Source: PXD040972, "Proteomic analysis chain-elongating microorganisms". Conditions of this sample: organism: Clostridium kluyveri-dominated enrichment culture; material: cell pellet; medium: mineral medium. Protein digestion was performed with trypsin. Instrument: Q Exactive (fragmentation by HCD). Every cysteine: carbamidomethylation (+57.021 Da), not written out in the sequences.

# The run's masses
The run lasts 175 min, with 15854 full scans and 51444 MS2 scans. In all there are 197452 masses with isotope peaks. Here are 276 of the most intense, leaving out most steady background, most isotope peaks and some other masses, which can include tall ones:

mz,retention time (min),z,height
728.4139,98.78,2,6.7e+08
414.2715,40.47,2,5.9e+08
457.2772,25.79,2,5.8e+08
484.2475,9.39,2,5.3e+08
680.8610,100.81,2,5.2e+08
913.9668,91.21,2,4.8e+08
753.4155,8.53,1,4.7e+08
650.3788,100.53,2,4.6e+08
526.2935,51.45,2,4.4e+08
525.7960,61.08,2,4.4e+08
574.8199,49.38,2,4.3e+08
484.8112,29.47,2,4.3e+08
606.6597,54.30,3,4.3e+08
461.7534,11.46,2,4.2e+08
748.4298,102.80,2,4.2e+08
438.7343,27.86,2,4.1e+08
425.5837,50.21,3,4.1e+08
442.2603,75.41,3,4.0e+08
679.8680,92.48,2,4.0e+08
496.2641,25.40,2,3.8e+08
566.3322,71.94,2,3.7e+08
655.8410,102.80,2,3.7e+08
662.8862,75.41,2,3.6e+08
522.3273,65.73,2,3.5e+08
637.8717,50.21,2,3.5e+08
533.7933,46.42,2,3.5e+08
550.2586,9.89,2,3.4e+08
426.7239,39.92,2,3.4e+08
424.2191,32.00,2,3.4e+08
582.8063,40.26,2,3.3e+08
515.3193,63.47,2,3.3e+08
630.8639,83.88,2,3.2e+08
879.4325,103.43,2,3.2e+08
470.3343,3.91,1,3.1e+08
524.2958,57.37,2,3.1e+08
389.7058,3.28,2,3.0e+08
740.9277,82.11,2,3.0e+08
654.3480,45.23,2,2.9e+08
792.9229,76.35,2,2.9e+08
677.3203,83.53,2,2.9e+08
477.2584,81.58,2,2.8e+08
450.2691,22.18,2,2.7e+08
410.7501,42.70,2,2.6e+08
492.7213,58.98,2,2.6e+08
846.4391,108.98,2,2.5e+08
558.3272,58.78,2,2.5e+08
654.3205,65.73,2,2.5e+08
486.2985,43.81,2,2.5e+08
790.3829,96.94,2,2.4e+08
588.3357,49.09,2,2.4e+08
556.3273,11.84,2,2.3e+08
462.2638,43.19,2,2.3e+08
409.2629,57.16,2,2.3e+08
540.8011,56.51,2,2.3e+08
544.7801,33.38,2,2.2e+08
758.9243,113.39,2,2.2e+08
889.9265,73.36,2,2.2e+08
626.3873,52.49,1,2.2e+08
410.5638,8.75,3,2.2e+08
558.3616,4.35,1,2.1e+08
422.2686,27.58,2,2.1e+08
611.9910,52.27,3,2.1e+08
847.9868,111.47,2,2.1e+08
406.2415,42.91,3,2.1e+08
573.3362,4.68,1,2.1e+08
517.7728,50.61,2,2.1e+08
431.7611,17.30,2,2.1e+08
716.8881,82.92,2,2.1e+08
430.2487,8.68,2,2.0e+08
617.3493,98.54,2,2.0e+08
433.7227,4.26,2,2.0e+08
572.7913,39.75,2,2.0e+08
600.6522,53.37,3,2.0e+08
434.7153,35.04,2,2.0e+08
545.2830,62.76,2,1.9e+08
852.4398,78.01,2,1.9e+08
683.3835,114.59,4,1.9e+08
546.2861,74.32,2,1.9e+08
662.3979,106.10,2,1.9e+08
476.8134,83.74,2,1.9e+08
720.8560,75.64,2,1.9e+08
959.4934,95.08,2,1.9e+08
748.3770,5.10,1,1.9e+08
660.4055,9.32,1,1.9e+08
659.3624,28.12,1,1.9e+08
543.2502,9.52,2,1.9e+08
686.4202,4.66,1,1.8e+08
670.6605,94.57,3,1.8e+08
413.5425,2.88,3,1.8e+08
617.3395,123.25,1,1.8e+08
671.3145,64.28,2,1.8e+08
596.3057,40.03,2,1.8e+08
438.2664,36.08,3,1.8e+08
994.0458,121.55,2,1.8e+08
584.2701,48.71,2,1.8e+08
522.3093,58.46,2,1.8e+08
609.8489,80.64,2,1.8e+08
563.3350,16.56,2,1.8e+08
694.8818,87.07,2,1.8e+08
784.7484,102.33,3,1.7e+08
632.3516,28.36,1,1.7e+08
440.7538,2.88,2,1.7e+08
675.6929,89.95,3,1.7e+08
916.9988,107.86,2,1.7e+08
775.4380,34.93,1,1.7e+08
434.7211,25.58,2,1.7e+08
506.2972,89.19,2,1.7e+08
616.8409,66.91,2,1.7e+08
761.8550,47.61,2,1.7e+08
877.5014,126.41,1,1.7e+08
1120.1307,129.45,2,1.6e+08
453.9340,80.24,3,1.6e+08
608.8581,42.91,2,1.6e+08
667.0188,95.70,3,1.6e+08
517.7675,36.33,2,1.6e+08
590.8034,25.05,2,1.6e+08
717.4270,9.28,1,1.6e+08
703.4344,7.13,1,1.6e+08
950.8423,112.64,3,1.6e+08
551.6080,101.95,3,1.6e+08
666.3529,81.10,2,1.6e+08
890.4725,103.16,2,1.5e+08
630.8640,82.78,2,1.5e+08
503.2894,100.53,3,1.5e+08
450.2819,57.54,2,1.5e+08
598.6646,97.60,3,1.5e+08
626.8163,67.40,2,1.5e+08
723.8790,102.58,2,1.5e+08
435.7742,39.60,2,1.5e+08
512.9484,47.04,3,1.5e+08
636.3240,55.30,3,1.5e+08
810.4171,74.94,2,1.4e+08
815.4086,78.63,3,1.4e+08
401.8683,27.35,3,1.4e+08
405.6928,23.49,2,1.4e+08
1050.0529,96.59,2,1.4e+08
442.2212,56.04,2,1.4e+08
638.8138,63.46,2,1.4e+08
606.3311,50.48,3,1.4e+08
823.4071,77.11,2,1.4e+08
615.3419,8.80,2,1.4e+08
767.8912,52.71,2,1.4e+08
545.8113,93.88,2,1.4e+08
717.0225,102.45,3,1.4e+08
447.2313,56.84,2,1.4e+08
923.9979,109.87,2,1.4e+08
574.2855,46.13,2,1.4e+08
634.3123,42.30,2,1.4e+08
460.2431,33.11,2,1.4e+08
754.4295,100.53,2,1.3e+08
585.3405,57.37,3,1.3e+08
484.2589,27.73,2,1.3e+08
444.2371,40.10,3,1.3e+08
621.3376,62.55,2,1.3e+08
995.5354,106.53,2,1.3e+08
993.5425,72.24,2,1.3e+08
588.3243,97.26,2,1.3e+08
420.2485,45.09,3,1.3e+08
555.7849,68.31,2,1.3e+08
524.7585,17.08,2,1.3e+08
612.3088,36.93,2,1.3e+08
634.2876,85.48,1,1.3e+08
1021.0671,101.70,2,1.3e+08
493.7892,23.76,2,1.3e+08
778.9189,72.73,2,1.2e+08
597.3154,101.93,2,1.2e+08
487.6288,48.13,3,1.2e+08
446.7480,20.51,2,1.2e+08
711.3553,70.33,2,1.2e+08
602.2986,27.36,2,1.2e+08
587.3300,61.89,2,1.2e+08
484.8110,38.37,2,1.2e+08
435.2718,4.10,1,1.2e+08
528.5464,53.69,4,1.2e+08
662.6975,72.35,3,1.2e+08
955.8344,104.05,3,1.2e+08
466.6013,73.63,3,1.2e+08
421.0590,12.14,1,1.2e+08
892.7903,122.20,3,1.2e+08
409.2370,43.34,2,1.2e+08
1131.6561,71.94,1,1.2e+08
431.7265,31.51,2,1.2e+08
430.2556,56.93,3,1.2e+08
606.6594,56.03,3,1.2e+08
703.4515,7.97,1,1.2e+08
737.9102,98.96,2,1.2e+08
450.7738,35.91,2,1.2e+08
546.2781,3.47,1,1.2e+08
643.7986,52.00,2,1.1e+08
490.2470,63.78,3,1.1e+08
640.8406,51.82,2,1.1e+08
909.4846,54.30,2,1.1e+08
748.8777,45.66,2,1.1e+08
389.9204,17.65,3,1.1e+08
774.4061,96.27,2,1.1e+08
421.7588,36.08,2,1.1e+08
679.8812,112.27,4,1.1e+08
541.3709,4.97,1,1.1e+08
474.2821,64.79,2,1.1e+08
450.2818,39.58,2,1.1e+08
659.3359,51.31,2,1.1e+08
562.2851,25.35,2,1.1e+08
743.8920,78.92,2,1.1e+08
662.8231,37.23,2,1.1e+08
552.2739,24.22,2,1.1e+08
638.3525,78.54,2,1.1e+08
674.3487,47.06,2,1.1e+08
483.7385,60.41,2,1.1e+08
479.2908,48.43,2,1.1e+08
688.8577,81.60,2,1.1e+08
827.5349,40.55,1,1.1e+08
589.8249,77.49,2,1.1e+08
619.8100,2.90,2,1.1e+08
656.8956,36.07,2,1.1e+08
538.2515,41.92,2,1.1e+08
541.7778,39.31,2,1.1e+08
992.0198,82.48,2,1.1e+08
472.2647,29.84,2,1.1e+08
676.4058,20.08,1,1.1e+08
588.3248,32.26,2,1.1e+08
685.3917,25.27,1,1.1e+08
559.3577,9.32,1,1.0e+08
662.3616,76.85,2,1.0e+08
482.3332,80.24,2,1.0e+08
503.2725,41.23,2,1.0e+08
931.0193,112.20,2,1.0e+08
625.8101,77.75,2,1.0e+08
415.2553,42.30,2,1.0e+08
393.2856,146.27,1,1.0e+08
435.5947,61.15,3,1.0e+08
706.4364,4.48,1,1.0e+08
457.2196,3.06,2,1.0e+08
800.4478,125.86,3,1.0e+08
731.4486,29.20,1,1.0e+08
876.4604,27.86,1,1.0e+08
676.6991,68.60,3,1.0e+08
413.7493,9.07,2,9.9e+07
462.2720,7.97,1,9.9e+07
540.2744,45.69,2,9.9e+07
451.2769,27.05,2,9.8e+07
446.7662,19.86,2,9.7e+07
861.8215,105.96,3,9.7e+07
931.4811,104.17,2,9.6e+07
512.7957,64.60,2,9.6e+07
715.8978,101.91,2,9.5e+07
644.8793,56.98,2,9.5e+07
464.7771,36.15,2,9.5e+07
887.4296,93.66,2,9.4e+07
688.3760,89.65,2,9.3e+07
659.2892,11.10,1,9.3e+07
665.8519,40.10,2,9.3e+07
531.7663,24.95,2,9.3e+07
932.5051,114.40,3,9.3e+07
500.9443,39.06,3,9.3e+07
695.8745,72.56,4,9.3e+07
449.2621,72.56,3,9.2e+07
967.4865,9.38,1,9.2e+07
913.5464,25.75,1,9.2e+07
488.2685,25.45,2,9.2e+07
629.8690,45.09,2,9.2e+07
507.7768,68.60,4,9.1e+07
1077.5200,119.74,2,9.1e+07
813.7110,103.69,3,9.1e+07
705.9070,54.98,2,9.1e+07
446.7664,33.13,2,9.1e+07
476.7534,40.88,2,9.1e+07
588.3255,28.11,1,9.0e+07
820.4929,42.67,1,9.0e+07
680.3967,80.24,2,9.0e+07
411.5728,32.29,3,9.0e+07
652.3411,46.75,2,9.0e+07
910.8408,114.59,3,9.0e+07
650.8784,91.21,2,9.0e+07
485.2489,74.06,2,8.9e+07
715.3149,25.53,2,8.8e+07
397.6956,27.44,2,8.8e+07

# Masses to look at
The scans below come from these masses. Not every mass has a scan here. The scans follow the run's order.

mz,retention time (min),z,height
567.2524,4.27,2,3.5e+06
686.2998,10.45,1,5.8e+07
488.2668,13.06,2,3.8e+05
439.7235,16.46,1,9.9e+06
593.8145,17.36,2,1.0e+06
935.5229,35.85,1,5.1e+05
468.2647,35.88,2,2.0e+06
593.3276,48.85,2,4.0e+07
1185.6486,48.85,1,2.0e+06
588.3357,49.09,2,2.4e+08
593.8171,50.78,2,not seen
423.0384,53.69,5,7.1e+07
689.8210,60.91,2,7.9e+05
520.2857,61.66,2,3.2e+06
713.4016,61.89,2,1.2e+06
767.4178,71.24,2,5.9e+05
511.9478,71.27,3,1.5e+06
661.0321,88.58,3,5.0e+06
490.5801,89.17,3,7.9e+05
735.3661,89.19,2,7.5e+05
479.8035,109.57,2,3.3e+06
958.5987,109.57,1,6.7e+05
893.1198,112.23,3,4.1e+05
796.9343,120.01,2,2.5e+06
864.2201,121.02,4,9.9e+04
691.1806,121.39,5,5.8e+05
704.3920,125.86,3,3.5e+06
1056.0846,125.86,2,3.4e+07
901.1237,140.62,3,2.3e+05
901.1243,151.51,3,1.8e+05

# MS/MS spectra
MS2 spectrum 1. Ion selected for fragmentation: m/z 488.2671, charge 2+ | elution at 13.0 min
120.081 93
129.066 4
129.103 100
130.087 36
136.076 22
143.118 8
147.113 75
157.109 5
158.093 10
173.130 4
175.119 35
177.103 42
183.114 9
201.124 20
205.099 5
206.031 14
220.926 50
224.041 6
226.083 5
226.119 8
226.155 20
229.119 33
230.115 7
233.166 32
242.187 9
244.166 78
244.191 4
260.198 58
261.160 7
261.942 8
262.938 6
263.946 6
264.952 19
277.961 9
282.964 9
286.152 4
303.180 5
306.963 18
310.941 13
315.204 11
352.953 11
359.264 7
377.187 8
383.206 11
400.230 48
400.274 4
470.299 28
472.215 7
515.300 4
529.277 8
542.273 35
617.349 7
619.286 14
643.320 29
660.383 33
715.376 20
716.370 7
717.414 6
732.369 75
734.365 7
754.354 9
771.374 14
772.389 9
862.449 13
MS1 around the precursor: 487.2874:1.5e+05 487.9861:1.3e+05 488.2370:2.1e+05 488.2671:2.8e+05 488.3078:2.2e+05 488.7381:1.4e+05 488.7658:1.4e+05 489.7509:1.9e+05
Sequence: IFAERDPK, 0.99
Ion assignments: 120.081: imm(F); 129.103: y1-H2O+; 130.087: y1-NH3+; 147.113: y1+; 226.155: y2-H2O+; 233.166: a2+; 244.166: y2+; 261.160: b2+; 472.215: internal AERD; 515.300: y4+; 617.349: b5+; 715.376: y6+; 732.369: b6+; 862.449: y7+

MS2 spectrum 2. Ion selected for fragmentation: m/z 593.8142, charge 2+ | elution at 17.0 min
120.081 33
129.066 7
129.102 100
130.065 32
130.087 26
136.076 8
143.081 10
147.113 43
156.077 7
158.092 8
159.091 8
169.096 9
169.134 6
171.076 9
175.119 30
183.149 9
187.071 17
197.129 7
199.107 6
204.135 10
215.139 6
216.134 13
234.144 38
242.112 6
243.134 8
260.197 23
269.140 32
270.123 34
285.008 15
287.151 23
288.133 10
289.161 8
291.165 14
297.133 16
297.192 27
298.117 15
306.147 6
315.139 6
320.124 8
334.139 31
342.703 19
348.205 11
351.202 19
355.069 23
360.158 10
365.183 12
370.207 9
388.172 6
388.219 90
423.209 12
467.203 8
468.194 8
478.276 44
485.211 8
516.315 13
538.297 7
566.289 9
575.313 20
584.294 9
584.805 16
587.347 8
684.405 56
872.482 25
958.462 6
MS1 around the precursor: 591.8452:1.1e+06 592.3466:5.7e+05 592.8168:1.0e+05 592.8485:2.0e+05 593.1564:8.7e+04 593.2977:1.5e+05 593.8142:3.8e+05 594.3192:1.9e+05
Sequence: QWSTPAKPGSK, 0.99
Ion assignments: 129.102: y1-H2O+; 130.087: y1-NH3+; 147.113: y1+; 159.091: imm(W); 216.134: y2-H2O+; 234.144: y2+; 242.112: internal PGS; 287.151: a2+; 291.165: y3+; 297.133: b2-H2O+; 297.192: internal PAK; 298.117: b2-NH3+; 315.139: b2+; 342.703: y7++; 370.207: y4-H2O+; 388.219: y4+; 485.211: b4-H2O+; 516.315: y5+; 538.297: internal PAKPGS; 584.805: precursor-H2O++; 587.347: y6+; 684.405: y7+; 872.482: y9+

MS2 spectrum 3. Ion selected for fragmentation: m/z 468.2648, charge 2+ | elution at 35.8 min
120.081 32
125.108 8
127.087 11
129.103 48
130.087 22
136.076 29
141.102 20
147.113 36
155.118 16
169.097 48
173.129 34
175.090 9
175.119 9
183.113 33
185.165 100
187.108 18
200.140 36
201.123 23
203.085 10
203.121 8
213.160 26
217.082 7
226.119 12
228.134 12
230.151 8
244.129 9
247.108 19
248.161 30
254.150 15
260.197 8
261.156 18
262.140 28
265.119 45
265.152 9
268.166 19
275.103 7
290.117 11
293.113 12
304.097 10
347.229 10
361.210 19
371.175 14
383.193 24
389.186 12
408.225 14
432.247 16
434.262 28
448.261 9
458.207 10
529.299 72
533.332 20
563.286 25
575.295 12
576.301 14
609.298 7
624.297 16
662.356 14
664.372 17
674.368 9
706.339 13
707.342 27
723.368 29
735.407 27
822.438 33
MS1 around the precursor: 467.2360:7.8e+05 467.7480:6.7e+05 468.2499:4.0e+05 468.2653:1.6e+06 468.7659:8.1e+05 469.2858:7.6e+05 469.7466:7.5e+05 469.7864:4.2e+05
Sequence: LSAMVSVTK, 0.99
Ion assignments: 129.103: y1-H2O+; 130.087: y1-NH3+; 147.113: y1+; 173.129: a2+; 183.113: b2-H2O+; 201.123: b2+; 230.151: y2-H2O+; 248.161: y2+; 254.150: b3-H2O+; 290.117: internal SAM; 347.229: y3+; 389.186: internal SAMV; 434.262: y4+; 533.332: y5+; 664.372: y6+; 735.407: y7+; 822.438: y8+

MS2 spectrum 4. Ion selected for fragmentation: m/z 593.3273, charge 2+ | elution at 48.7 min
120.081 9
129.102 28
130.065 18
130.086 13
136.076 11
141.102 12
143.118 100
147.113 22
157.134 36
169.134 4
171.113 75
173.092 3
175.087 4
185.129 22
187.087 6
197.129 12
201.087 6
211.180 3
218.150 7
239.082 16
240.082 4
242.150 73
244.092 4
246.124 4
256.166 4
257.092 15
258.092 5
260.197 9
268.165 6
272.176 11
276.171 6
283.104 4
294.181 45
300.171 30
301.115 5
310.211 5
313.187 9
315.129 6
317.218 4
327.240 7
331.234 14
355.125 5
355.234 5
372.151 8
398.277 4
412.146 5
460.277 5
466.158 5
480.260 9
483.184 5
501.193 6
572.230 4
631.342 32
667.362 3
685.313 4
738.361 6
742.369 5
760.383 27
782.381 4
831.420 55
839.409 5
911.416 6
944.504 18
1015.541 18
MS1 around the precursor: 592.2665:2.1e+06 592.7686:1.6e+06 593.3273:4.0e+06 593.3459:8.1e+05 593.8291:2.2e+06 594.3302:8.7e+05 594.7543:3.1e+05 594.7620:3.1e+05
Sequence: GIALAEGNEALK, 0.99
Ion assignments: 129.102: y1-H2O+; 130.086: y1-NH3+; 143.118: a2+; 147.113: y1+; 157.134: internal IA-CO; 171.113: b2+; 173.092: internal AE-CO; 185.129: internal IA; 201.087: internal AE; 242.150: b3+; 244.092: internal NE; 256.166: internal ALA; 260.197: y2+; 283.104: internal EGN-H2O; 301.115: internal EGN; 315.129: internal NEA; 327.240: a4+; 331.234: y3+; 355.234: b4+; 372.151: internal AEGN; 460.277: y4+; 631.342: y6+; 742.369: y7-H2O+; 760.383: y7+; 831.420: y8+; 944.504: y9+; 1015.541: y10+

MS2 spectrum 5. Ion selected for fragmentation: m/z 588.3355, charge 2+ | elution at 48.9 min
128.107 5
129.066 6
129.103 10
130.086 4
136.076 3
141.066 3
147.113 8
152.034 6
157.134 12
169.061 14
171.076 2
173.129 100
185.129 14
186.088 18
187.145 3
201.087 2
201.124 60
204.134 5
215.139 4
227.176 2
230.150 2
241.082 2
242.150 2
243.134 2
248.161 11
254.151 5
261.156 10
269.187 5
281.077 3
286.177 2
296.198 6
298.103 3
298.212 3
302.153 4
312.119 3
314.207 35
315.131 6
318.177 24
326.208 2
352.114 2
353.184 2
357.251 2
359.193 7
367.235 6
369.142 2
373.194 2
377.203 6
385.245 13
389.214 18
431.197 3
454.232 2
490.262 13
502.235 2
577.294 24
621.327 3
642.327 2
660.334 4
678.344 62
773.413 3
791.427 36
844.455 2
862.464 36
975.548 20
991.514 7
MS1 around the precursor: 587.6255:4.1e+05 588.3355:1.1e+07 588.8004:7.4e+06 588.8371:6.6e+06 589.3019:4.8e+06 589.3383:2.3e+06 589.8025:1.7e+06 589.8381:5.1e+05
Sequence: SILAISSTAAGGK, 0.75
Ion assignments: 129.066: internal AG; 129.103: y1-H2O+; 130.086: y1-NH3+; 147.113: y1+; 157.134: internal LA-CO; 173.129: a2+; 185.129: internal LA; 186.088: internal AGG; 201.124: b2+; 204.134: y2+; 227.176: internal IL; 261.156: y3+; 296.198: b3-H2O+; 298.212: internal ILA; 314.207: b3+; 357.251: a4+; 359.193: internal AISS; 367.235: b4-H2O+; 385.245: b4+; 660.334: y8-H2O+; 678.344: y8+; 773.413: y9-H2O+; 791.427: y9+; 844.455: y10-H2O+; 862.464: y10+; 975.548: y11+

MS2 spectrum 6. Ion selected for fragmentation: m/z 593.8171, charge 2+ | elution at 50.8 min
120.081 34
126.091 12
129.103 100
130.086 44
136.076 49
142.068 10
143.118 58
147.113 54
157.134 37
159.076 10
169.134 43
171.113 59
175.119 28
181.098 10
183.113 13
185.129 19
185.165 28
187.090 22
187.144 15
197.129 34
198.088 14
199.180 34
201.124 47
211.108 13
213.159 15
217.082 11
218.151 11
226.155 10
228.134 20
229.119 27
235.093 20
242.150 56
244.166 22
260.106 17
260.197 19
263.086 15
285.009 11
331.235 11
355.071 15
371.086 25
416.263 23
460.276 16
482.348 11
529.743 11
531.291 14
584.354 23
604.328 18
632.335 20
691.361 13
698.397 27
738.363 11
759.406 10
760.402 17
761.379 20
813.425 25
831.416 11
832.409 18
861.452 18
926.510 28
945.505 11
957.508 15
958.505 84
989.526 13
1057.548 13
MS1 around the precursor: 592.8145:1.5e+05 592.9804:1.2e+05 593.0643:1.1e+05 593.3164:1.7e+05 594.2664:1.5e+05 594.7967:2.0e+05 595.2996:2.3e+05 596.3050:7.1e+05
Compared with scan 4, this peptide measures about 0.98 Da heavier. Recurring here: that scan's b2+, b3+, y1+, y2+, y3+ and y4+. Shifted by that mass: that scan's y6+ to 632.335, y7+ to 761.379, y8+ to 832.409.
Sequence: GIALAEGN[Deamidated]EALK, 0.98
Ion assignments: 129.103: y1-H2O+; 130.086: y1-NH3+; 143.118: a2+; 147.113: y1+; 171.113: b2+; 242.150: b3+; 260.197: y2+; 331.235: y3+; 460.276: y4+; 632.335: y6+; 761.379: y7+; 832.409: y8+

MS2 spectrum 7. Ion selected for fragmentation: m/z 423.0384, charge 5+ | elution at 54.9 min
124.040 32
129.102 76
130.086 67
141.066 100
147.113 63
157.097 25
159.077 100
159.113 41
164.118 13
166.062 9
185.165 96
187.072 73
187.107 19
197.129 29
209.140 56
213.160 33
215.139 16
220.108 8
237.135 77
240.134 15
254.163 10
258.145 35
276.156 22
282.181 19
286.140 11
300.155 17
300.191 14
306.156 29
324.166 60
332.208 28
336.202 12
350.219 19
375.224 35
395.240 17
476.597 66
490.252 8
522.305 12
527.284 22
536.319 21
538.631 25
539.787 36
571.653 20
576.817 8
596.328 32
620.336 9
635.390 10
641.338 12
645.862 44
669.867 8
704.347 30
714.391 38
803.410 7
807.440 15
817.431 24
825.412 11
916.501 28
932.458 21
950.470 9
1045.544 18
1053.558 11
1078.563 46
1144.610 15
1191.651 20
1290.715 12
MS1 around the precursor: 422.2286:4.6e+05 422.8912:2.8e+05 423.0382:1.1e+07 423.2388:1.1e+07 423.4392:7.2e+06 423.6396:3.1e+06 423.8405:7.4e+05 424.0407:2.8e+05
Sequence: VGELVSVHVIPRPHTDVEK, 0.50; else VGEVISVHVIPRPHTDVEK, 0.50
The evidence is split between these peptides.
Ion assignments, assuming the first: 129.102: a2+; 130.086: y1-NH3+; 147.113: y1+; 157.097: b2+; 258.145: a3+; 276.156: y2+; 282.181: internal LVS-H2O; 286.140: b3+; 300.155: internal GEL; 300.191: internal LVS; 306.156: internal SVH-H2O; 324.166: internal SVH; 336.202: internal VHV; 350.219: internal HVI; 375.224: y3+; 476.597: y12+++; 490.252: y4+; 538.631: y14+++; 539.787: y9++; 571.653: y15+++; 596.328: y10++; 645.862: y11++; 704.347: internal PRPHTD; 714.391: y12++; 807.440: y14++; 825.412: y7+; 1078.563: y9+; 1191.651: y10+; 1290.715: y11+

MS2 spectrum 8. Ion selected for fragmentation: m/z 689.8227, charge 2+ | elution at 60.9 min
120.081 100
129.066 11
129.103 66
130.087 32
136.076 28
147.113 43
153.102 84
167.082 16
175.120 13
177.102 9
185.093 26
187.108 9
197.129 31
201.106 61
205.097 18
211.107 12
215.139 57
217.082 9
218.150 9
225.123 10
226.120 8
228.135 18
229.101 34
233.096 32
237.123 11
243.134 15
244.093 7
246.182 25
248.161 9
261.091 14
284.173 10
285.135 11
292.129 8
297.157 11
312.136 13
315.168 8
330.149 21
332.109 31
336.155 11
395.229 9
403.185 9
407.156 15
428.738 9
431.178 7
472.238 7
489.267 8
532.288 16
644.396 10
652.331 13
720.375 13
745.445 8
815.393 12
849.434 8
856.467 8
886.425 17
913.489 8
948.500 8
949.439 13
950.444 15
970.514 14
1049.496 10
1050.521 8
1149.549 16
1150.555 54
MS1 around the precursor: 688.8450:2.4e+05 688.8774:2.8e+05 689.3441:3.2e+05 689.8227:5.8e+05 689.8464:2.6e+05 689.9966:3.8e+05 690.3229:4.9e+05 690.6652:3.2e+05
Sequence: PMTYAYYQDVK, 0.99
Ion assignments: 129.103: y1-H2O+; 130.087: y1-NH3+; 136.076: imm(Y); 147.113: y1+; 201.106: a2+; 229.101: b2+; 246.182: y2+; 312.136: b3-H2O+; 330.149: b3+; 336.155: internal TYA; 407.156: internal YQD; 472.238: y4-NH3+; 489.267: y4+; 652.331: y5+; 815.393: y6+; 886.425: y7+; 1049.496: y8+

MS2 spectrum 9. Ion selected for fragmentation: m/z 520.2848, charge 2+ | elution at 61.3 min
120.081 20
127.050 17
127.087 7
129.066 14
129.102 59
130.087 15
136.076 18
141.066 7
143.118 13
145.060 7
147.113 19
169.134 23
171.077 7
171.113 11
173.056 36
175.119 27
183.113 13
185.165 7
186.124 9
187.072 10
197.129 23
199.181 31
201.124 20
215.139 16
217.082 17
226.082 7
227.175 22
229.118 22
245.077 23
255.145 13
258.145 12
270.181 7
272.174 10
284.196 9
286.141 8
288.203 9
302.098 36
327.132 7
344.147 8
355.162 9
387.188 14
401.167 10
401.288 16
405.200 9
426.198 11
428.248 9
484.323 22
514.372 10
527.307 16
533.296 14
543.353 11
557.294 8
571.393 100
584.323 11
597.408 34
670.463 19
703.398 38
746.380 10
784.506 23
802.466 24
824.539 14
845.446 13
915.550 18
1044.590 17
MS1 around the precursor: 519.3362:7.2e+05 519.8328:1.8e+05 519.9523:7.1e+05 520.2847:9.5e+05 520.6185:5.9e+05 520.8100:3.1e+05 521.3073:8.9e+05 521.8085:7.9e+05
Sequence: unidentified

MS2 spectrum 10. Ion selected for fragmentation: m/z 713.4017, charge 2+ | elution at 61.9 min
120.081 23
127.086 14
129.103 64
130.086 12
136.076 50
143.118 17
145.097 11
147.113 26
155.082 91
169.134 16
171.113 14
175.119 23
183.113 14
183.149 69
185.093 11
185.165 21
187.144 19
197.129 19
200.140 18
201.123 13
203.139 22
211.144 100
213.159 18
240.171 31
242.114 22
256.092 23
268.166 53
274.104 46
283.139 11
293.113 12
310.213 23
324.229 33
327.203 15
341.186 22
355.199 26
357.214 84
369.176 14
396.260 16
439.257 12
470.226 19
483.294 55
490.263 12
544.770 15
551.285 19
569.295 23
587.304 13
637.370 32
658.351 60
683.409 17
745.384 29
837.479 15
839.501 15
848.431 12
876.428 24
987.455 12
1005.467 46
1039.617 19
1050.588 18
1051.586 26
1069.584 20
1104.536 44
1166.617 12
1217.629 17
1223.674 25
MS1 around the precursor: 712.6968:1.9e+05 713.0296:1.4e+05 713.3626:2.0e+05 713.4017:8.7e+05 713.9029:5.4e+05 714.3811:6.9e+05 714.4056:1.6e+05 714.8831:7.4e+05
Sequence: GDTITVKPVASPGIA, 0.80
Ion assignments: 203.139: y2+; 242.114: internal SPG; 256.092: b3-H2O+; 268.166: internal PVA; 274.104: b3+; 355.199: internal PVAS; 357.214: y4+; 369.176: b4-H2O+; 396.260: internal KPVA; 470.226: b5-H2O+; 569.295: b6-H2O+; 587.304: b6+; 839.501: y9+; 1039.617: y11+; 1051.586: b11-H2O+; 1069.584: b11+; 1223.674: b13+

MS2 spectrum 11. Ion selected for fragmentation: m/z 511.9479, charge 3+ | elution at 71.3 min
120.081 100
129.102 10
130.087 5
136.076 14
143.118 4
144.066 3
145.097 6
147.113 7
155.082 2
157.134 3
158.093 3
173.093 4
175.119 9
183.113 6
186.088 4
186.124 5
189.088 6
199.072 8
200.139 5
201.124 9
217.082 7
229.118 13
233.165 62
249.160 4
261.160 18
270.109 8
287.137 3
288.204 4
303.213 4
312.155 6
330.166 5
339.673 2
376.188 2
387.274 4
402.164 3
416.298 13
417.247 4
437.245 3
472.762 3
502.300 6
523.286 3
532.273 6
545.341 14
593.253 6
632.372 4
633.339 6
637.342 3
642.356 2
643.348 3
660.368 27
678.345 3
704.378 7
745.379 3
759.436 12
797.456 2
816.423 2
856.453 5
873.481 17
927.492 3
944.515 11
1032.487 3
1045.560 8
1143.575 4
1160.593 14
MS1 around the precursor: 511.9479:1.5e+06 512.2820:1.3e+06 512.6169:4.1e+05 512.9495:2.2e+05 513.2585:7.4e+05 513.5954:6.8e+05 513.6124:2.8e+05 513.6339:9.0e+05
Sequence: LFIDTANVDEIRK, 0.99
Ion assignments: 120.081: imm(F); 129.102: y1-H2O+; 130.087: y1-NH3+; 145.097: internal TA-CO; 147.113: y1+; 155.082: internal TA-H2O; 158.093: internal AN-CO; 173.093: internal TA; 186.088: internal AN; 189.088: internal DT-CO; 199.072: internal DT-H2O; 200.139: y3-NH3++; 201.124: internal ID-CO; 217.082: internal DT; 229.118: internal ID; 233.165: a2+; 261.160: b2+; 287.137: internal TAN; 303.213: y2+; 312.155: internal IDT-H2O; 330.166: internal IDT; 376.188: internal FID; 402.164: internal DTAN; 416.298: y3+; 437.245: y7++; 472.762: y8++; 523.286: y9++; 545.341: y4+; 637.342: y11++; 642.356: y5-H2O+; 643.348: b6-H2O+; 660.368: y5+; 759.436: y6+; 856.453: b8-H2O+; 873.481: y7+; 927.492: y8-NH3+; 944.515: y8+; 1045.560: y9+; 1143.575: y10-NH3+; 1160.593: y10+

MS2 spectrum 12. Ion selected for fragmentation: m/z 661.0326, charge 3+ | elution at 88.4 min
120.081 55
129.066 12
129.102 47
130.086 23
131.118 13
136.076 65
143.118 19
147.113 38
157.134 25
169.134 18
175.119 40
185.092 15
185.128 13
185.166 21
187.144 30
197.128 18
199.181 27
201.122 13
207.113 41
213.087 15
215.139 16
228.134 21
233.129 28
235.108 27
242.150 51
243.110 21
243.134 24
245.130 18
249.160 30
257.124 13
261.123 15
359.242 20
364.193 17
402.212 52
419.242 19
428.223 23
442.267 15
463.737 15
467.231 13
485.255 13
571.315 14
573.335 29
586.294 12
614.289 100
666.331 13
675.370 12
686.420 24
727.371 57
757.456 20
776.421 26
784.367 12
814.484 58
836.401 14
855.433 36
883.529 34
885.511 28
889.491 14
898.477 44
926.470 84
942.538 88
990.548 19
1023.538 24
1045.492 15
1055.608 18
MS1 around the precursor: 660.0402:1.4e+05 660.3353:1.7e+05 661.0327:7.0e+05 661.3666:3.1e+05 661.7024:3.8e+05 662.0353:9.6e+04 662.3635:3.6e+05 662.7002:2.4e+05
Sequence: ERGAAEIQAIGAGALNQAIK, 0.99
Ion assignments: 129.102: y1-H2O+; 130.086: y1-NH3+; 147.113: y1+; 242.150: internal AIG; 257.124: internal GAGA; 364.193: b7++; 428.223: b8++; 442.267: y4-NH3+; 463.737: b9++; 467.231: b5-H2O+; 573.335: y5+; 586.294: a6+; 614.289: b6+; 686.420: y6+; 727.371: b7+; 757.456: y7+; 814.484: y8+; 855.433: b8+; 885.511: y9+; 898.477: a9+; 926.470: b9+; 942.538: y10+; 1055.608: y11+

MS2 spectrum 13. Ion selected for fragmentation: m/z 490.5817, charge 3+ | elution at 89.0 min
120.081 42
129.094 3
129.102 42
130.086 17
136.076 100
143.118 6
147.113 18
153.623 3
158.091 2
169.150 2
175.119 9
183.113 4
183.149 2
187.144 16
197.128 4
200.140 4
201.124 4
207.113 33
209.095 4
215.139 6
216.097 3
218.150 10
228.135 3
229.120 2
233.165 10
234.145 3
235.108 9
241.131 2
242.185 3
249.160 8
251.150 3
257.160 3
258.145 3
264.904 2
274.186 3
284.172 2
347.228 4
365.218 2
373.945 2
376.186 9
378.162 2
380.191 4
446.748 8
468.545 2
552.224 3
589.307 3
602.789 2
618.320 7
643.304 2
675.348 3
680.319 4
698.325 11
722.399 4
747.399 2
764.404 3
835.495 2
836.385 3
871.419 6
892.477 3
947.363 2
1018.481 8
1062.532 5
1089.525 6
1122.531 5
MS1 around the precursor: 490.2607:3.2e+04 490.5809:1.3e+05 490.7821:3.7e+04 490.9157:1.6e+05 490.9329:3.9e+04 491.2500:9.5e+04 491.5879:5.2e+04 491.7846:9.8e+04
Sequence: AYIDDLREEFAK, 0.99
Ion assignments: 120.081: imm(F); 129.102: y1-H2O+; 130.086: y1-NH3+; 136.076: imm(Y); 147.113: y1+; 183.113: y3++; 200.140: y2-H2O+; 201.124: y2-NH3+; 207.113: a2+; 218.150: y2+; 229.120: internal ID; 235.108: b2+; 365.218: y3+; 446.748: y7++; 618.320: y10++

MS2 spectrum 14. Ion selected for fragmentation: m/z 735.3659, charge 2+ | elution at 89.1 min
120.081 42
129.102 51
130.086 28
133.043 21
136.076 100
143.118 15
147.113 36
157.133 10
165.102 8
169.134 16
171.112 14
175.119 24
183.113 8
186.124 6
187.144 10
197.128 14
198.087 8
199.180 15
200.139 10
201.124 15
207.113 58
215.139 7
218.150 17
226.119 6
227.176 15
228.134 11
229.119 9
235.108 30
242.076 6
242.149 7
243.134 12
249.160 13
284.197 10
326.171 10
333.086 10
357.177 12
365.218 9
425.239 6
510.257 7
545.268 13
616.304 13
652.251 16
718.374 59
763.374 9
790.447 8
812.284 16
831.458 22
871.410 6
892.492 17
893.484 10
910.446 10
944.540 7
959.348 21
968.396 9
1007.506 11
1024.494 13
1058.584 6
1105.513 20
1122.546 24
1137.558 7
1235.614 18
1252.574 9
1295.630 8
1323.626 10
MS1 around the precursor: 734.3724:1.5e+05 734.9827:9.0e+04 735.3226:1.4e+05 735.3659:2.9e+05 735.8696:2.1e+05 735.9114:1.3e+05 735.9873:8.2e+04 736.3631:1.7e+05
Same neutral mass as scan 13, in a different charge state and at about the same time. The peaks in common include that scan's b2+, y1+, y2+ and y3+.
Sequence: AYIDDLREEFAK, 0.99
Ion assignments: 120.081: imm(F); 129.102: y1-H2O+; 130.086: y1-NH3+; 136.076: imm(Y); 147.113: y1+; 200.139: y2-H2O+; 201.124: y2-NH3+; 207.113: a2+; 218.150: y2+; 229.119: internal ID; 235.108: b2+; 365.218: y3+; 892.492: y7+; 1007.506: y8+; 1105.513: b9+; 1122.546: y9+; 1235.614: y10+; 1252.574: b10+; 1295.630: a11+; 1323.626: b11+

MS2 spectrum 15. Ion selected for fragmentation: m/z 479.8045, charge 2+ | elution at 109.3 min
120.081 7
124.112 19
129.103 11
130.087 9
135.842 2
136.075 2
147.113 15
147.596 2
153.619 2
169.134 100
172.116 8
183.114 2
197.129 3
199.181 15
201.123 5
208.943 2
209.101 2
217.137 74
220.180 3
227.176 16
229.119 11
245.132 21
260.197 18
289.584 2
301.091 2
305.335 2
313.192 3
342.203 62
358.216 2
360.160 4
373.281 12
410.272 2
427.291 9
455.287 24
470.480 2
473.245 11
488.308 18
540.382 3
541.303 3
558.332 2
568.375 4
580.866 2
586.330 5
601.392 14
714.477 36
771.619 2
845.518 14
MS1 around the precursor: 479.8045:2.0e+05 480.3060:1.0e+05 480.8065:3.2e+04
Sequence: IMLIDLLK, 0.99
Ion assignments: 129.103: y1-H2O+; 130.087: y1-NH3+; 147.113: y1+; 199.181: internal LI-CO; 201.123: internal ID-CO; 217.137: a2+; 227.176: internal LI; 229.119: internal ID; 245.132: b2+; 260.197: y2+; 342.203: internal LID; 358.216: b3+; 373.281: y3+; 455.287: internal LIDL; 473.245: internal MLID; 488.308: y4+; 558.332: a5+; 586.330: b5+; 601.392: y5+; 714.477: y6+; 845.518: y7+

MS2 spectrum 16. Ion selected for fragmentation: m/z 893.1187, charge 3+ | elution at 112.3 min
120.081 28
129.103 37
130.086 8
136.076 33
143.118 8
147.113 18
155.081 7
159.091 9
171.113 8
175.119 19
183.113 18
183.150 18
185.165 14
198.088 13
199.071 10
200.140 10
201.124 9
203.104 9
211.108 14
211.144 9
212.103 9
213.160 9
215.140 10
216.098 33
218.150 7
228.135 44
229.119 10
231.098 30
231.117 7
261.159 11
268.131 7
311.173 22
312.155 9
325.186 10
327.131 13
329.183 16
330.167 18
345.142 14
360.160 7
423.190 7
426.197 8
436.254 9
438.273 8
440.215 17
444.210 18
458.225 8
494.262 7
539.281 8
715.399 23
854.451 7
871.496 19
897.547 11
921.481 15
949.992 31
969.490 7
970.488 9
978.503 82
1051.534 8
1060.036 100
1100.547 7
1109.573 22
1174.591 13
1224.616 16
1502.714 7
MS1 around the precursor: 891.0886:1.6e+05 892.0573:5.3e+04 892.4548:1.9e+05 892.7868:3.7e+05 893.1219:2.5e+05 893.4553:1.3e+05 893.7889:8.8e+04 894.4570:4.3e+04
Sequence: INTEVYGGPILNTWMDRPLAMAGR as its M+2 isotope, 0.90
Ion assignments: 136.076: imm(Y); 155.081: internal GP; 159.091: imm(W); 175.119: y1+; 183.150: internal PI-CO; 198.088: internal NT-H2O; 200.140: a2+; 201.124: internal EV-CO; 203.104: internal TE-CO; 211.108: b2-NH3+; 211.144: internal PI; 212.103: internal GGP; 216.098: internal NT; 228.135: b2+; 229.119: internal EV; 231.098: internal TE; 311.173: b3-H2O+; 312.155: b3-NH3+; 325.186: internal GGPI; 327.131: internal NTE-H2O; 329.183: b3+; 330.167: internal TEV; 345.142: internal NTE; 436.254: y8++; 438.273: internal PILN; 440.215: b4-H2O+; 444.210: internal NTEV; 458.225: b4+; 539.281: b5-H2O+; 715.399: y7+; 871.496: y8+; 921.481: y16++; 949.992: y17++; 969.490: y9-NH3+; 970.488: y9-NH3+ 13C; 978.503: y18++; 1060.036: y19++; 1100.547: y10-NH3+; 1109.573: y20++; 1224.616: y22++

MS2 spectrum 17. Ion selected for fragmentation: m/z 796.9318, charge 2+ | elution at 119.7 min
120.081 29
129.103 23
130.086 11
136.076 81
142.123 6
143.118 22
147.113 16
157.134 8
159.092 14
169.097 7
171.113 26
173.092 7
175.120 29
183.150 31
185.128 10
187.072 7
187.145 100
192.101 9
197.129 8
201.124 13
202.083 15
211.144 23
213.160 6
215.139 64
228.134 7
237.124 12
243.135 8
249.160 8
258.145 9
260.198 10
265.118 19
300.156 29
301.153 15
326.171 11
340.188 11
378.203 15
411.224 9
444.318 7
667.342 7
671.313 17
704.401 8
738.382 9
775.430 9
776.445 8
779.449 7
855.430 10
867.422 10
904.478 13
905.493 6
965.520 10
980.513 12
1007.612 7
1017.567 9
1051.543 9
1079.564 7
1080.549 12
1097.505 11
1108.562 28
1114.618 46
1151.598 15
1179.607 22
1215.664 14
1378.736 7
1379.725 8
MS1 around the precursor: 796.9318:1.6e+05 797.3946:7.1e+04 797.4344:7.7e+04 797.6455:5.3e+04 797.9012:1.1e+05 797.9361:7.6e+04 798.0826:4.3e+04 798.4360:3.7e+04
Sequence: TLYTPLEAMELALK, 0.99
Ion assignments: 129.103: y1-H2O+; 130.086: y1-NH3+; 136.076: imm(Y); 147.113: y1+; 187.145: a2+; 197.129: b2-H2O+; 215.139: b2+; 260.198: y2+; 340.188: internal PLE; 378.203: b3+; 411.224: internal PLEA; 444.318: y4+; 704.401: y6+; 904.478: y8+; 1017.567: y9+; 1114.618: y10+; 1215.664: y11+; 1378.736: y12+

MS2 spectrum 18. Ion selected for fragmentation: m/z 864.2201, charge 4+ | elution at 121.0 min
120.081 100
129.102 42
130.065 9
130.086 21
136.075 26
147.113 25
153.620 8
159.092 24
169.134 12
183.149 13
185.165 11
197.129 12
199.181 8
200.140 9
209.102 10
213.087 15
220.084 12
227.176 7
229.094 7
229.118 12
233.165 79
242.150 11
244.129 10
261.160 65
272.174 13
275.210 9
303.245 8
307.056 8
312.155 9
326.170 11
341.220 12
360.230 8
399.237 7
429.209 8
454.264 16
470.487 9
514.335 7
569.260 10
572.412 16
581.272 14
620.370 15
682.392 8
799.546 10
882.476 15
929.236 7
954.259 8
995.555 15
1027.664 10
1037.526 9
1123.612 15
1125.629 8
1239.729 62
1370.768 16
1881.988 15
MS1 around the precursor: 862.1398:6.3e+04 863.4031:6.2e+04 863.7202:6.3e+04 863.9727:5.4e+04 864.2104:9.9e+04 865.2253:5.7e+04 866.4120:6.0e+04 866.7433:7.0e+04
Sequence: LFVEQN[Deamidated]NIPIDKIEWIQMPDVEQVLALKK as its M+2 isotope, 0.35; else LFVEQNN[Deamidated]IPIDKIEWIQMPDVEQVLALKK as its M+2 isotope, 0.30; else LFVEQ[Deamidated]NNIPIDKIEWIQMPDVEQVLALKK as its M+2 isotope, 0.05; else LFVEQNNIPIDKIEWIQMPDVEQVLALKK as its M+3 isotope, 0.05
Deamidation and a 13C precursor both add about 1 Da.
Ion assignments, assuming the first: 120.081: imm(F); 129.102: y1-H2O+; 130.086: y1-NH3+; 147.113: y1+; 159.092: imm(W); 213.087: internal PD; 229.118: internal VE; 233.165: a2+; 242.150: internal IQ; 244.129: internal DK; 261.160: b2+; 275.210: y2+; 312.155: internal PDV; 326.170: internal PID; 341.220: internal QVL; 360.230: b3+; 454.264: internal PIDK; 514.335: y9++; 569.260: internal PDVEQ; 572.412: y5+; 620.370: y11++; 799.546: y7+; 1027.664: y9+; 1239.729: y11+; 1370.768: y12+

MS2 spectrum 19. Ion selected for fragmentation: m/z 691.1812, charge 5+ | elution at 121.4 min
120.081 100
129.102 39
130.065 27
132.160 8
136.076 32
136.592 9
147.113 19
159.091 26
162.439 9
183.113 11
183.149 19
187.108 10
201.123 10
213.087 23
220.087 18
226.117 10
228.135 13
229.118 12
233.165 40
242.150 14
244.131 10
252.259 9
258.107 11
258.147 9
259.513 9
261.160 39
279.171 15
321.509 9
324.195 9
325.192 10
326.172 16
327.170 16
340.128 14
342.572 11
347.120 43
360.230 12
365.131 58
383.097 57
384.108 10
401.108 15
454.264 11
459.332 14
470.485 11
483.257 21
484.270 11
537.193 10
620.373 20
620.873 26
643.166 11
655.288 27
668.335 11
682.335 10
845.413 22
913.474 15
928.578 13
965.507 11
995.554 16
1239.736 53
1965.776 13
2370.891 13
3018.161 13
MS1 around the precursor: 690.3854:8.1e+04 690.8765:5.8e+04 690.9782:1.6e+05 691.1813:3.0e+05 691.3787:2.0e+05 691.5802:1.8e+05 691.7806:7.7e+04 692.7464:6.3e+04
Sequence: LFVEQNNIPIDKIEWIQMPDVEQVLALKK as its M+1 isotope, 0.90
Ion assignments: 120.081: imm(F); 129.102: y1-H2O+; 147.113: y1+; 159.091: imm(W); 233.165: a2+; 261.160: b2+; 326.172: internal PID; 360.230: b3+; 454.264: internal PIDK; 459.332: y4+; 620.373: y11++; 620.873: y11++ 13C; 845.413: b7+; 928.578: y8+; 1239.736: y11+

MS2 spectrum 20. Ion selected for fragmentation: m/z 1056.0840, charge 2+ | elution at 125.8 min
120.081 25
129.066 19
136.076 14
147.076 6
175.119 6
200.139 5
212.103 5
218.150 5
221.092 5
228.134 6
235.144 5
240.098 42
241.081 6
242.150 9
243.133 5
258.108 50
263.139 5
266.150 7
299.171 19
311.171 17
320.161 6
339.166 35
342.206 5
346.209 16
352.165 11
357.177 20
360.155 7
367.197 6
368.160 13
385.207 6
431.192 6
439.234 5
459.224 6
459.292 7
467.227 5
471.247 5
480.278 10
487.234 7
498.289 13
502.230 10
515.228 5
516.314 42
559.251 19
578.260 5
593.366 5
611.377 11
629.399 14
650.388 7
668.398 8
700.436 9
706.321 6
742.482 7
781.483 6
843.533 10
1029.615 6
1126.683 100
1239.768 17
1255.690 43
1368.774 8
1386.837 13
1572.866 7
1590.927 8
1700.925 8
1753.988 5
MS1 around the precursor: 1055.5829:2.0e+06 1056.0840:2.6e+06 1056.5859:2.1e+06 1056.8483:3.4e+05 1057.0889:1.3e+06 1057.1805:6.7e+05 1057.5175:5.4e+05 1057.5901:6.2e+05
Sequence: EQVYGFFIPSVTLIGIGAAK as its M+1 isotope, 0.99
Ion assignments: 120.081: imm(F); 129.066: internal GA; 136.076: imm(Y); 200.139: y2-H2O+; 218.150: y2+; 221.092: internal YG; 228.134: internal QV; 235.144: internal VY-CO; 240.098: b2-H2O+; 241.081: b2-NH3+; 242.150: internal IGA; 258.108: b2+; 263.139: internal VY; 299.171: internal GIGA; 320.161: internal VYG; 339.166: b3-H2O+; 346.209: y4+; 352.165: internal GFF; 357.177: b3+; 368.160: internal YGF; 385.207: internal PSVT; 459.292: y5+; 467.227: internal VYGF; 498.289: internal PSVTL; 502.230: b4-H2O+; 515.228: internal YGFF; 516.314: y6+; 559.251: b5-H2O+; 611.377: y13-H2O++; 629.399: y7+; 706.321: b6-H2O+; 742.482: y8+; 843.533: y9+; 1126.683: y12+; 1239.768: y13+; 1386.837: y14+; 1590.927: y16+; 1753.988: y17+

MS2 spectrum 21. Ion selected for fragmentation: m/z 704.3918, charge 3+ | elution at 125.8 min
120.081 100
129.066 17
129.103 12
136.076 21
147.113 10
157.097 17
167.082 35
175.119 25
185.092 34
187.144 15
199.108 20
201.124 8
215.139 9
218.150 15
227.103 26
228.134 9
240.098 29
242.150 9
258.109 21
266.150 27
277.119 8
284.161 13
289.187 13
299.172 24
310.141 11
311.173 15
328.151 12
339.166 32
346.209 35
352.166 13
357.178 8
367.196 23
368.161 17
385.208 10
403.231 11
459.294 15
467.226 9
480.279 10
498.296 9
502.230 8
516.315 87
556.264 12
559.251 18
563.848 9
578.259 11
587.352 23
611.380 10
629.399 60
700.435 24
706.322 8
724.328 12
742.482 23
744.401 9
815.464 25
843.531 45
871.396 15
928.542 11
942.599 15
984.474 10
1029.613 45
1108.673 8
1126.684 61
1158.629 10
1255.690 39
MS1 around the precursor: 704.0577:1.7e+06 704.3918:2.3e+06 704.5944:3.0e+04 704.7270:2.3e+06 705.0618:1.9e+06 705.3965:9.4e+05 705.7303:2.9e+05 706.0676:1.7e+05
Sequence: EQVYGFFIPSVTLIGIGAAK as its M+1 isotope, 0.99
Ion assignments: 120.081: imm(F); 129.066: internal GA; 129.103: y1-H2O+; 136.076: imm(Y); 147.113: y1+; 157.097: internal PS-CO; 167.082: internal PS-H2O; 185.092: internal PS; 187.144: internal TL-CO; 201.124: y2-NH3+; 215.139: internal TL; 218.150: y2+; 228.134: internal QV; 240.098: b2-H2O+; 242.150: internal IGA; 258.109: b2+; 266.150: internal PSV-H2O; 284.161: internal PSV; 289.187: y3+; 299.172: internal GIGA; 339.166: b3-H2O+; 346.209: y4+; 352.166: internal GFF; 357.178: b3+; 368.161: internal YGF; 385.208: internal PSVT; 459.294: y5+; 467.226: internal VYGF; 498.296: internal PSVTL; 502.230: b4-H2O+; 516.315: y6+; 559.251: b5-H2O+; 563.848: y12++; 611.380: y13-H2O++; 629.399: y7+; 706.322: b6-H2O+; 724.328: b6+; 742.482: y8+; 843.531: y9+; 871.396: b7+; 942.599: y10+; 984.474: b8+; 1108.673: y12-H2O+; 1126.684: y12+

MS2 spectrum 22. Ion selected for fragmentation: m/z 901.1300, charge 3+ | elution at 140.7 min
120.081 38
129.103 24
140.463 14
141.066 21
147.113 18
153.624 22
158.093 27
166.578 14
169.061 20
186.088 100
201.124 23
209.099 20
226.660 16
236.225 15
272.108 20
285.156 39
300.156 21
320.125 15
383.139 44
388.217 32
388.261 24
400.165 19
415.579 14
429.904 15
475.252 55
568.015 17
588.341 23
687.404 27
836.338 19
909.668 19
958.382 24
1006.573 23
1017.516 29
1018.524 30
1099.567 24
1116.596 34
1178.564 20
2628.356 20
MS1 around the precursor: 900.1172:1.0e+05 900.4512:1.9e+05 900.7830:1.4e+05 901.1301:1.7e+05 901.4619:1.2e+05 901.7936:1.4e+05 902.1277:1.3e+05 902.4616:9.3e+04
Sequence: NAVEAGVNVSLETGMLVNSEVISGPSK, 0.90
Ion assignments: 129.103: y1-H2O+; 147.113: y1+; 158.093: a2+; 169.061: b2-NH3+; 186.088: b2+; 201.124: internal SL; 285.156: b3+; 300.156: internal AVE; 388.217: y4+; 475.252: y5+; 588.341: y6+; 687.404: y7+; 1017.516: y10+; 1018.524: y10+ 13C; 1099.567: y11-NH3+; 1116.596: y11+

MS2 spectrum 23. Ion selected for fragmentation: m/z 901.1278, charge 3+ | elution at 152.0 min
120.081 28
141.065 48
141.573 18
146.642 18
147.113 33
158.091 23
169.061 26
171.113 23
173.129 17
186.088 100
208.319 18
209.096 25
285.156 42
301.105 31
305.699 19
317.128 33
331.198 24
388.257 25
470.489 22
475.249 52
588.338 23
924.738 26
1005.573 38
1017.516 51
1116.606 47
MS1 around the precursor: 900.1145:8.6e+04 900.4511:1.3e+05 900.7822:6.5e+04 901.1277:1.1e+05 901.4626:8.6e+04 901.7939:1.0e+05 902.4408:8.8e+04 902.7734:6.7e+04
Same precursor as scan 22, but 11 min later. The peaks in common include scan 22's b2+, b3+, y1+, y5+, y6+, y10+ and y11+.
Sequence: NAVEAGVNVSLETGMLVNSEVISGPSK, 0.90
Ion assignments: 147.113: y1+; 158.091: a2+; 169.061: b2-NH3+; 171.113: internal AV; 186.088: b2+; 285.156: b3+; 331.198: y3+; 475.249: y5+; 588.338: y6+; 1017.516: y10+; 1116.606: y11+

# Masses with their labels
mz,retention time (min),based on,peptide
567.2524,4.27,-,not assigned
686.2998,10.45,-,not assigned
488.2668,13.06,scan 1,IFAERDPK
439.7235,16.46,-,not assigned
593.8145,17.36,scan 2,QWSTPAKPGSK
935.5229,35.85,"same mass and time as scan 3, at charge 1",LSAMVSVTK
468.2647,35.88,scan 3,LSAMVSVTK
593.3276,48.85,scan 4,GIALAEGNEALK
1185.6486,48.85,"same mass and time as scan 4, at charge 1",GIALAEGNEALK
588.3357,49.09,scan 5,SILAISSTAAGGK (uncertain)
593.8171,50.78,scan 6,GIALAEGN[Deamidated]EALK
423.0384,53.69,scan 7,VGELVSVHVIPRPHTDVEK (uncertain)
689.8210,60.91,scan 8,PMTYAYYQDVK
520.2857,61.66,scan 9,not assigned
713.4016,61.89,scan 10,GDTITVKPVASPGIA (uncertain)
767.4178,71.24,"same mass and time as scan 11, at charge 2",LFIDTANVDEIRK
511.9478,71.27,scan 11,LFIDTANVDEIRK
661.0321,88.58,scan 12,ERGAAEIQAIGAGALNQAIK
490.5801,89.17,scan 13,AYIDDLREEFAK
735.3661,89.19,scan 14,AYIDDLREEFAK
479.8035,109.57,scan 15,IMLIDLLK
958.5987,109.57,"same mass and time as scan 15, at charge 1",IMLIDLLK
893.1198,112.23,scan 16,INTEVYGGPILNTWMDRPLAMAGR as its M+2 isotope
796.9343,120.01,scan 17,TLYTPLEAMELALK
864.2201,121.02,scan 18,LFVEQN[Deamidated]NIPIDKIEWIQMPDVEQVLALKK as its M+2 isotope (uncertain)
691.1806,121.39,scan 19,LFVEQNNIPIDKIEWIQMPDVEQVLALKK as its M+1 isotope
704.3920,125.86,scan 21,EQVYGFFIPSVTLIGIGAAK as its M+1 isotope
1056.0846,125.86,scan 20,EQVYGFFIPSVTLIGIGAAK as its M+1 isotope
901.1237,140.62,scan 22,NAVEAGVNVSLETGMLVNSEVISGPSK
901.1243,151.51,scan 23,NAVEAGVNVSLETGMLVNSEVISGPSK